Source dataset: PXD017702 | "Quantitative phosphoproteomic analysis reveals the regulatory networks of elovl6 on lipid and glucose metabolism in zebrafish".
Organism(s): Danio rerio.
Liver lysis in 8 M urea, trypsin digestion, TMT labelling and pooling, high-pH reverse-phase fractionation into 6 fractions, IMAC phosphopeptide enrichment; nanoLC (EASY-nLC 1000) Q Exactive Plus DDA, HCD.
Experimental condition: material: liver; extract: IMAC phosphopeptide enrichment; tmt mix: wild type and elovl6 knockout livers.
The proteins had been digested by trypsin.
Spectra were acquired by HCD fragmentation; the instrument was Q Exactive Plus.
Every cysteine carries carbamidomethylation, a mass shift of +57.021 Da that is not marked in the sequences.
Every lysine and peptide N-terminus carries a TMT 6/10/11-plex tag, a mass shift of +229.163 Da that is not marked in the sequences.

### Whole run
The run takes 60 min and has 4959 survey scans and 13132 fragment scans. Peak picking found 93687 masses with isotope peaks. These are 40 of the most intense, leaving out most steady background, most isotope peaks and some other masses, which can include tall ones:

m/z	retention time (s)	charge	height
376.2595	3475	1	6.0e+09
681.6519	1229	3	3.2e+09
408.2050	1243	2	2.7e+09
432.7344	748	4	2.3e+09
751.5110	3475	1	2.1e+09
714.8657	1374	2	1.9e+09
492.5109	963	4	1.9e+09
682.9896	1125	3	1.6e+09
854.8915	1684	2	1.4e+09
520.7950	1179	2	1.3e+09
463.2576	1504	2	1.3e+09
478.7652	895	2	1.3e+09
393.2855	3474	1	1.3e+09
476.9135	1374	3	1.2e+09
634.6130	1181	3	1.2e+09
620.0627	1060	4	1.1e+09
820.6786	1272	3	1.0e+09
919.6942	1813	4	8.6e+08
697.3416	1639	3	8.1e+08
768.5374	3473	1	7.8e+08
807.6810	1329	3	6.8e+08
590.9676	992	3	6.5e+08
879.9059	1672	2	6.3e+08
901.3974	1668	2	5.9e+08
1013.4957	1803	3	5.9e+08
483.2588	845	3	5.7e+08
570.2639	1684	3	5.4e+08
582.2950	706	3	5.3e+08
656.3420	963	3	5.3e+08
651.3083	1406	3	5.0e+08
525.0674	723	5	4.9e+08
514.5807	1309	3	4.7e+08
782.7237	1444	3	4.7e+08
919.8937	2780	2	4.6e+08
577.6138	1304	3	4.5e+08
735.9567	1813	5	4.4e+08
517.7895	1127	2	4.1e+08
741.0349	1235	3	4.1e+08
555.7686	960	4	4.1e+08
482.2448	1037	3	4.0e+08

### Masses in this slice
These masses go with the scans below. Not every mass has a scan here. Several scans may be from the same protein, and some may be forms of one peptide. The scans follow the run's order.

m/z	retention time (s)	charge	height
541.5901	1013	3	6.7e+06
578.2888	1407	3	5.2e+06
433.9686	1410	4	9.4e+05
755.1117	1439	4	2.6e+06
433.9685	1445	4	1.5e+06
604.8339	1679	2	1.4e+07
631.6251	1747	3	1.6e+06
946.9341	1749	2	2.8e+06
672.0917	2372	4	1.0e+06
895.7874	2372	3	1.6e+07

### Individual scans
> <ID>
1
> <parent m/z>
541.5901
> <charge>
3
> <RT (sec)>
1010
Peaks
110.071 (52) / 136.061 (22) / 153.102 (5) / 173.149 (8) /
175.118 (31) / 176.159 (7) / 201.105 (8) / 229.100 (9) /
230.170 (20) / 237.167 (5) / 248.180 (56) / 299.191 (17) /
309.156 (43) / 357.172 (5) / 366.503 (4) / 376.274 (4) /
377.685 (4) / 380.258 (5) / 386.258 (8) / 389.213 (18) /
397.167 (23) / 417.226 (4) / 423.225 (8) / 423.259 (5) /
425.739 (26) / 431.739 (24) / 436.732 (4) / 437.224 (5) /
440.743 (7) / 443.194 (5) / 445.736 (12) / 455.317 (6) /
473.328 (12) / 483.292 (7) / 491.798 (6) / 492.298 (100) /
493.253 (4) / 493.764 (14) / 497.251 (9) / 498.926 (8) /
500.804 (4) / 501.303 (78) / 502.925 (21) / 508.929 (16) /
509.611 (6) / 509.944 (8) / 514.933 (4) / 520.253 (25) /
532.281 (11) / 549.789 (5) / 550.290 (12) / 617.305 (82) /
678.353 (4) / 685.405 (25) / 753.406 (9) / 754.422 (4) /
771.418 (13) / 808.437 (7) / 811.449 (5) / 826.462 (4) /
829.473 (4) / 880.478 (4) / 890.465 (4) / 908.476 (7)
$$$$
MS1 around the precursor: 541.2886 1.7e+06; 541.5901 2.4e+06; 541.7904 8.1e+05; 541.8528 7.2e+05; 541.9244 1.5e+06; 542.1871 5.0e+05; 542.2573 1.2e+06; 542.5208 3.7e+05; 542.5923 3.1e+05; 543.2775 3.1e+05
Peptide matches:
  S(+79.97)SLSANHPMVDR | 90%
  SSLS(+79.97)ANHPMVDR | 5%
The site of the modification is ambiguous.
From: Partitioning defective 3 homolog isoform X1 (pard3aa, A0AC58ITA6)
Fragment assignments (top candidate):
617.305,y5
110.071,immonium H
309.156,y5^2
175.118,y1
520.253,y4
397.167,b1
230.170,intact tag
389.213,y3
508.929,prec-H3PO4^3
771.418,b6-H3PO4
908.476,b7-H3PO4
443.194,internal PMVD
377.685,y6^2

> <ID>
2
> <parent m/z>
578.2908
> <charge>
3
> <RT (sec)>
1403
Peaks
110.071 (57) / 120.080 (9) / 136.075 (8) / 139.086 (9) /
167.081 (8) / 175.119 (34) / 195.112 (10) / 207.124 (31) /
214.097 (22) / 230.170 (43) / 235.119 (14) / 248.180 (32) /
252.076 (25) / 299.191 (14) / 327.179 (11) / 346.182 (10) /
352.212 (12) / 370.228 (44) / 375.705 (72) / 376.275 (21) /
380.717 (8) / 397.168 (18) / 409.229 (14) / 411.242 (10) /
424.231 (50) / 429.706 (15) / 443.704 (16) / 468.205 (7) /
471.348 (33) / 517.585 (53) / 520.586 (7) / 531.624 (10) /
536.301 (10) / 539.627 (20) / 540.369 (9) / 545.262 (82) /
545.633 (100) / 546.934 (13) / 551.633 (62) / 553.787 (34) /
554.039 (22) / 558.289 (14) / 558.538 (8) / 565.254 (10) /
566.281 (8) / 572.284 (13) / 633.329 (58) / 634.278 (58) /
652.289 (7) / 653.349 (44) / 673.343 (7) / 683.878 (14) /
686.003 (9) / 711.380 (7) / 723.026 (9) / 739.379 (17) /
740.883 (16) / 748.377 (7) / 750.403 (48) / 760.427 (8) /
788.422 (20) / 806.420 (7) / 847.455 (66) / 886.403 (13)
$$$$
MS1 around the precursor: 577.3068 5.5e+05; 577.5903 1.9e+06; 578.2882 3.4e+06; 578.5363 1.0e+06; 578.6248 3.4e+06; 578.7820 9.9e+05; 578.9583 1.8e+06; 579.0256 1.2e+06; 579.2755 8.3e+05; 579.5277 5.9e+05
Peptide matches:
  S(+79.97)PASPHPPPFPHR | 85%
  S(+79.97)APSPHPPPFPHR | 15%
The peaks leave doubt about the order of one residue pair.
From: Cytoplasmic polyadenylation element-binding protein 4b (cpeb4b, A0A0G2KYC0)
Fragment assignments (top candidate):
545.633,prec-H3PO4^3
375.705,y6^2
847.455,y7
634.278,b4-H2O
110.071,immonium H
424.231,y7^2
750.403,y6
653.349,y5
230.170,intact tag
175.119,y1
207.124,internal PH-CO
788.422,b6-H3PO4
397.168,b1
443.704,b6^2
235.119,internal PH
409.229,y3
572.284,prec-H2O^3
886.403,b6
327.179,y5^2
195.112,internal PP
565.254,b3
120.080,immonium F
652.289,b4
673.343,internal PHPPPF

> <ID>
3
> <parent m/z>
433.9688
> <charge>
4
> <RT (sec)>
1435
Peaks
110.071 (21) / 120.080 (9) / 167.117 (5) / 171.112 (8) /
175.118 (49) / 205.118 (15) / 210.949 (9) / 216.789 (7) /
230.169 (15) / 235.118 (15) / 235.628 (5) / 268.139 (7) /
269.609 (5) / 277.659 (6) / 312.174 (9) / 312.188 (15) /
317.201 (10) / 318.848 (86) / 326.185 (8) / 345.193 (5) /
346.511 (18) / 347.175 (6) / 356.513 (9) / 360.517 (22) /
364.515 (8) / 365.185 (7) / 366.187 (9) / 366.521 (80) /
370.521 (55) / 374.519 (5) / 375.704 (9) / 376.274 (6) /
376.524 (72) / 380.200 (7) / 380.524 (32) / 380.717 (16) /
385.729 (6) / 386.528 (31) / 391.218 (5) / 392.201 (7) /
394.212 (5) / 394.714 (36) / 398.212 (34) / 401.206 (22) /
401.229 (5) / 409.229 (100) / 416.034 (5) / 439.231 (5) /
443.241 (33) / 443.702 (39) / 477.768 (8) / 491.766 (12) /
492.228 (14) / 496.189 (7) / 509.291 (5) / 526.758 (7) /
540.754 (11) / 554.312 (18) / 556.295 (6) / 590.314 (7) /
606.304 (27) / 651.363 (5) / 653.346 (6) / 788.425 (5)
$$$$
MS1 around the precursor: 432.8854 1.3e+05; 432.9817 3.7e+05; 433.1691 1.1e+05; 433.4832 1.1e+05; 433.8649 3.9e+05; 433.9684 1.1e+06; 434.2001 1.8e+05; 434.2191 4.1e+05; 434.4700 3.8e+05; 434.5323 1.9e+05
Same neutral mass as scan 2, at another charge. A modification may sit on another residue here, which would move the fragments between the two sites. The peaks in common include that scan's b6^2, y1, y3, y5 and y6^2.
Peptide matches:
  SPAS(+79.97)PHPPPFPHR | 80%
  S(+79.97)PASPHPPPFPHR | 20%
The site of the modification is ambiguous.
From: Cytoplasmic polyadenylation element-binding protein 4b (cpeb4b, A0A0G2KYC0)
Fragment assignments (top candidate):
409.229,y3
175.118,y1
443.702,b6^2
394.714,b6-H3PO4^2
443.241,b7-H3PO4^2
110.071,immonium H
554.312,b4-H3PO4
205.118,y3^2
230.169,intact tag
492.228,b7^2
491.766,b8-H3PO4^2
540.754,b8^2
317.201,b1
120.080,immonium F
312.174,y2
375.704,y6^2
392.201,y3-NH3
653.346,y5
556.295,y4
651.363,b5-H3PO4
439.231,internal PPPF
788.425,b6-H3PO4
391.218,y3-H2O

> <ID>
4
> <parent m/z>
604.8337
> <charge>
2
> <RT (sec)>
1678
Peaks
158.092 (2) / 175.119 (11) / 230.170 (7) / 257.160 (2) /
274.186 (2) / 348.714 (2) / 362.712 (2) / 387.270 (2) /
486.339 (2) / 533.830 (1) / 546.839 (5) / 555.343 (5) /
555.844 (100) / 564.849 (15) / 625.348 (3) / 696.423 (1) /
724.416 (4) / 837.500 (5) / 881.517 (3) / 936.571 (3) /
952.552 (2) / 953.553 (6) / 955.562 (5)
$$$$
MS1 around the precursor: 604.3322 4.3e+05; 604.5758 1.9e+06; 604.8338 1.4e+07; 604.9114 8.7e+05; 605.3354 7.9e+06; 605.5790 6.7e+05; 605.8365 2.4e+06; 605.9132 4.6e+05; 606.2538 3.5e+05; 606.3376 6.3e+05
Peptide matches:
  PTQS(+79.97)VLVR | 60%
  PT(+79.97)QSVLVR | 40%
The site of the modification is ambiguous.
From: Peroxisomal membrane protein 2 (pxmp2, Q66HU7)
Fragment assignments (top candidate):
555.844,prec-H3PO4^2
175.119,y1
230.170,intact tag
837.500,b6-H3PO4
724.416,b5-H3PO4
625.348,b4-H3PO4
936.571,b7-H3PO4
486.339,y4
257.160,y2-NH3
387.270,y3
274.186,y2
158.092,y1-NH3

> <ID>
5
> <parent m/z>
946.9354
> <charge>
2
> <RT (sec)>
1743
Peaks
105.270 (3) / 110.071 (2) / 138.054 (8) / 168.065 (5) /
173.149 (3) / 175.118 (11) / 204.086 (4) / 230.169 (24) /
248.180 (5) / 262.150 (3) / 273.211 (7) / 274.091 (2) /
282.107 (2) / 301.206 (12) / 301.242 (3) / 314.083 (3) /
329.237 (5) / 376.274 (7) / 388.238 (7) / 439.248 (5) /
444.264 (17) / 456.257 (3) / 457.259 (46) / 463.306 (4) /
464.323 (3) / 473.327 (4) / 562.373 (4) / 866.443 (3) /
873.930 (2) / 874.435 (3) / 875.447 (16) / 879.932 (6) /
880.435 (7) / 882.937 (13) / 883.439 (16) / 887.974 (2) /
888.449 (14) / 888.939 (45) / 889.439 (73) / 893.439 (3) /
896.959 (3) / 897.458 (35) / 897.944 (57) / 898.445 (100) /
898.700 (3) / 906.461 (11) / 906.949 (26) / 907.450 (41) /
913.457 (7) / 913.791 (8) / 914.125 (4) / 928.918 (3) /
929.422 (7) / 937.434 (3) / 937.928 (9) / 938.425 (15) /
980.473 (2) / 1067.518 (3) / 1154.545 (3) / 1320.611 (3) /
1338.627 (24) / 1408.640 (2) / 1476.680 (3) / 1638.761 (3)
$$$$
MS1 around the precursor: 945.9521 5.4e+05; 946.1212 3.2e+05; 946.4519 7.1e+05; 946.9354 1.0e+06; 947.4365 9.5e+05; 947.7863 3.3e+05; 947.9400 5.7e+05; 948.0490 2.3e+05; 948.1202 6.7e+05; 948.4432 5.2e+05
Peptide matches:
  ASS(+79.97)PSSSSSACSLLSR | 98%
From: FHF complex subunit HOOK-interacting protein 2B (fhip2b, A0JPF5)
Fragment assignments:
898.445,prec-H3PO4^2 iso1
897.944,prec-H3PO4^2
457.259,b3-H3PO4
1338.627,y13
230.169,intact tag
938.425,prec-NH3^2
301.206,b1
175.118,y1
937.928,prec-H2O^2
388.238,b2
273.211,a1
1067.518,y10
1320.611,y13-H2O
1154.545,y11
262.150,y2
980.473,y9

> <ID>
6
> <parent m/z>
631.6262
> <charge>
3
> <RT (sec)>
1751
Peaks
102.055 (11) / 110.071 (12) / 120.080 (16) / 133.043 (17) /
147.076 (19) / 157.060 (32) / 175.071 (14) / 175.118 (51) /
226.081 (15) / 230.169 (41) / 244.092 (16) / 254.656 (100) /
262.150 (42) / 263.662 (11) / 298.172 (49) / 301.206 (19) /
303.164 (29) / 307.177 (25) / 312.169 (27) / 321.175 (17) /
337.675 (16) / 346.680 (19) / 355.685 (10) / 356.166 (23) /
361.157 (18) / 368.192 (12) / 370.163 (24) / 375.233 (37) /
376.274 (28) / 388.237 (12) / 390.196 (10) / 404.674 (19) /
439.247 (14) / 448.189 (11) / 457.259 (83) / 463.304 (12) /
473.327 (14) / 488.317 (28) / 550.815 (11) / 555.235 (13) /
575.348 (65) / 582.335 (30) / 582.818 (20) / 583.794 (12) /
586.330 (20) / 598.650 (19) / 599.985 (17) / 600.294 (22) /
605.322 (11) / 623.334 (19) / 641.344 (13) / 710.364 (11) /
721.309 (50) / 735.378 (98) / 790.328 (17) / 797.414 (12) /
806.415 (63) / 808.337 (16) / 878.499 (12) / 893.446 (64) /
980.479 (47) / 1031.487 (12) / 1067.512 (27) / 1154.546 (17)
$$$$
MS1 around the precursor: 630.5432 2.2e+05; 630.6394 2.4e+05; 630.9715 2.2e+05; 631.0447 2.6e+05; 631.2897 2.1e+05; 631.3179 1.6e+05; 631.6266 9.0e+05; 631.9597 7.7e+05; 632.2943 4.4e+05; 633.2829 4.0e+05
Same neutral mass as scan 5, in a different charge state and at about the same time. Recurring here: that scan's b1, b2, y1, y2, y9, y10 and y11.
Peptide matches:
  ASS(+79.97)PSSSSSACSLLSR | 98%
From: FHF complex subunit HOOK-interacting protein 2B (fhip2b, A0JPF5)
Fragment assignments:
735.378,y6
457.259,b3-H3PO4
575.348,y5
893.446,y8
806.415,y7
175.118,y1
721.309,b5-H2O
980.479,y9
262.150,y2
230.169,intact tag
375.233,y3
157.060,internal SS-H2O
488.317,y4
1067.512,y10
147.076,internal SS-CO
301.206,b1
133.043,immonium C(cam)
1154.546,y11
808.337,b6-H2O
175.071,internal SS
555.235,b3
641.344,b5-H3PO4
368.192,y6^2
388.237,b2

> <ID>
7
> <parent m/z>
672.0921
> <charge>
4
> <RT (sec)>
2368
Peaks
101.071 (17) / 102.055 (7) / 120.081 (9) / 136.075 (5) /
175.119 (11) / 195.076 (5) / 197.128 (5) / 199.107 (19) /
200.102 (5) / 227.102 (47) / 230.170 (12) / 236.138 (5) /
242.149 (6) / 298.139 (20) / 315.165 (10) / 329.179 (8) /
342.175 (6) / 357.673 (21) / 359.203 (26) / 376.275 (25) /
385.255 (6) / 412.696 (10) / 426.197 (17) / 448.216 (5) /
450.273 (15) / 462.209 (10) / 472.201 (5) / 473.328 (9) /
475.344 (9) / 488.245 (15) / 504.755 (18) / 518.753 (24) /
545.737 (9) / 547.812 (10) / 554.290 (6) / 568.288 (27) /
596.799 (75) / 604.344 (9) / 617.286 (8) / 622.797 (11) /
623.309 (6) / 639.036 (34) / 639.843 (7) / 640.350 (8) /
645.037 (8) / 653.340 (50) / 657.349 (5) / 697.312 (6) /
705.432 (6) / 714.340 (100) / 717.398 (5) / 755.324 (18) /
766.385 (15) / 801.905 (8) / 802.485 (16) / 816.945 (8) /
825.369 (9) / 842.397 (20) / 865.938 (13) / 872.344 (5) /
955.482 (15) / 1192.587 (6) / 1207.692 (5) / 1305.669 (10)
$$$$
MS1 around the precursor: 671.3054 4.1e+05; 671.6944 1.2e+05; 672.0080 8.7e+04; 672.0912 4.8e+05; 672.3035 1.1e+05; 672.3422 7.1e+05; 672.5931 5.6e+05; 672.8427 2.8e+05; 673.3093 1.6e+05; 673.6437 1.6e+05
Peptide matches:
  RS(+79.97)SDPALVGLPEAQLQPEEPSR | 60%
  RSS(+79.97)DPALVGLPEAQLQPEEPSR | 40%
The site of the modification is ambiguous.
From: Partitioning defective 3 homolog isoform X1 (pard3aa, A0AC58ITA6)
Fragment assignments (top candidate):
714.340,y6
596.799,b9^2
653.340,b10^2
227.102,internal PE
568.288,b8^2
359.203,y3
518.753,b7^2
357.673,y6^2
298.139,internal PEA
842.397,y7
199.107,internal PE-CO
755.324,b4
426.197,internal PEAQ
101.071,immonium Q
488.245,y4
766.385,b12^2
955.482,y8
865.938,b14^2
230.170,intact tag
175.119,y1
462.209,b6^2
1305.669,b10
412.696,y7-H2O^2
547.812,b9-H3PO4^2
825.369,y7-NH3
329.179,b4-H3PO4^2
816.945,b14-H3PO4^2
801.905,b13^2
617.286,y5
102.055,immonium E
242.149,internal QL
342.175,y3-NH3
697.312,y6-NH3
1192.587,b9
200.102,internal AQ
657.349,b4-H3PO4
1207.692,b10-H3PO4
717.398,b12-H3PO4^2

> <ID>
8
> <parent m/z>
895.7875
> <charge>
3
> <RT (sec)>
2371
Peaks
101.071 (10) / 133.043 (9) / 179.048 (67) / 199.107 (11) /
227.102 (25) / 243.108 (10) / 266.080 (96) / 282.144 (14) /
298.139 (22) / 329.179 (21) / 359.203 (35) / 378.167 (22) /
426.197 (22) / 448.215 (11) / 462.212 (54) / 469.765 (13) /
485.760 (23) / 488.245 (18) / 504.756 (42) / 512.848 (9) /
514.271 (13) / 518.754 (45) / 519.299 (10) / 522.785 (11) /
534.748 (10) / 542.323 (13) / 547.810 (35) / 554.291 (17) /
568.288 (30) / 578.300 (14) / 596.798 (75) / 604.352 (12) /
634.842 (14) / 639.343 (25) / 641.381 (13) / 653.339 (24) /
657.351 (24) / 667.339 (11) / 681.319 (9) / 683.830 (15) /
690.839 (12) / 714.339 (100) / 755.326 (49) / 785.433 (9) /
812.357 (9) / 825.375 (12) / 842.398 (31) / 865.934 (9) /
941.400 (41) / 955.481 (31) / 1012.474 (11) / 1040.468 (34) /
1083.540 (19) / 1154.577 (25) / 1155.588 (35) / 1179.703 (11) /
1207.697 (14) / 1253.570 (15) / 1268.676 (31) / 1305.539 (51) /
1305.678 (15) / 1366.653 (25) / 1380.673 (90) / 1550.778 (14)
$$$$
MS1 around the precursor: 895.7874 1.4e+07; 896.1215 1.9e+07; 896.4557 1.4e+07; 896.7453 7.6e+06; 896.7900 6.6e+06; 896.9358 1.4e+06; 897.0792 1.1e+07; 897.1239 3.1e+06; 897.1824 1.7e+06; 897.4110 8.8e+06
Peptide matches:
  RS(+79.97)SDPALVGLPEAQLQPEEPSR | 60%
  RSS(+79.97)DPALVGLPEAQLQPEEPSR | 40%
The site of the modification is ambiguous.
From: Partitioning defective 3 homolog isoform X1 (pard3aa, A0AC58ITA6)
Fragment assignments (top candidate):
714.339,y6
1380.673,y12
596.798,b9^2
462.212,b6^2
755.326,b4
518.754,b7^2
359.203,y3
547.810,b9-H3PO4^2
1155.588,y10 iso1
955.481,y8
842.398,y7
568.288,b8^2
227.102,internal PE
1154.577,y10
653.339,b10^2
657.351,b4-H3PO4
378.167,b4^2
298.139,internal PEA
426.197,internal PEAQ
329.179,b4-H3PO4^2
1083.540,y9
488.245,y4
1305.678,b10
1550.778,y14
1207.697,b10-H3PO4
469.765,b7-H3PO4^2
542.323,b3-H3PO4
604.352,b10-H3PO4^2
690.839,y12^2
825.375,y7-NH3
667.339,internal PEAQLQ
199.107,internal PE-CO
101.071,immonium Q
519.299,b8-H3PO4^2
865.934,b14^2

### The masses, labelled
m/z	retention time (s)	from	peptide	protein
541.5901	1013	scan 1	S(+79.97)SLSANHPMVDR (site uncertain)	pard3aa
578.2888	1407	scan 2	S(+79.97)PASPHPPPFPHR	cpeb4b
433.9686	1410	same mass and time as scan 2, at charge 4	S(+79.97)PASPHPPPFPHR	cpeb4b
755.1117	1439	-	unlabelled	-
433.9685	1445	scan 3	SPAS(+79.97)PHPPPFPHR (site uncertain)	cpeb4b
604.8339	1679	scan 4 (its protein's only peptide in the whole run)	PTQS(+79.97)VLVR (site uncertain)	pxmp2 (rests on one peptide)
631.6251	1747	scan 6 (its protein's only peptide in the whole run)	ASS(+79.97)PSSSSSACSLLSR	fhip2b (rests on one peptide)
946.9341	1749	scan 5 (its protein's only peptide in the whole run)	ASS(+79.97)PSSSSSACSLLSR	fhip2b (rests on one peptide)
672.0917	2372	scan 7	RS(+79.97)SDPALVGLPEAQLQPEEPSR (site uncertain)	pard3aa
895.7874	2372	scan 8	RS(+79.97)SDPALVGLPEAQLQPEEPSR (site uncertain)	pard3aa

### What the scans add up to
- Scans 1, 7 and 8: 2 peptides of Partitioning defective 3 homolog isoform X1 (pard3aa, A0AC58ITA6). These scans cover residues 143-164 and 219-230 of its 1337 residues.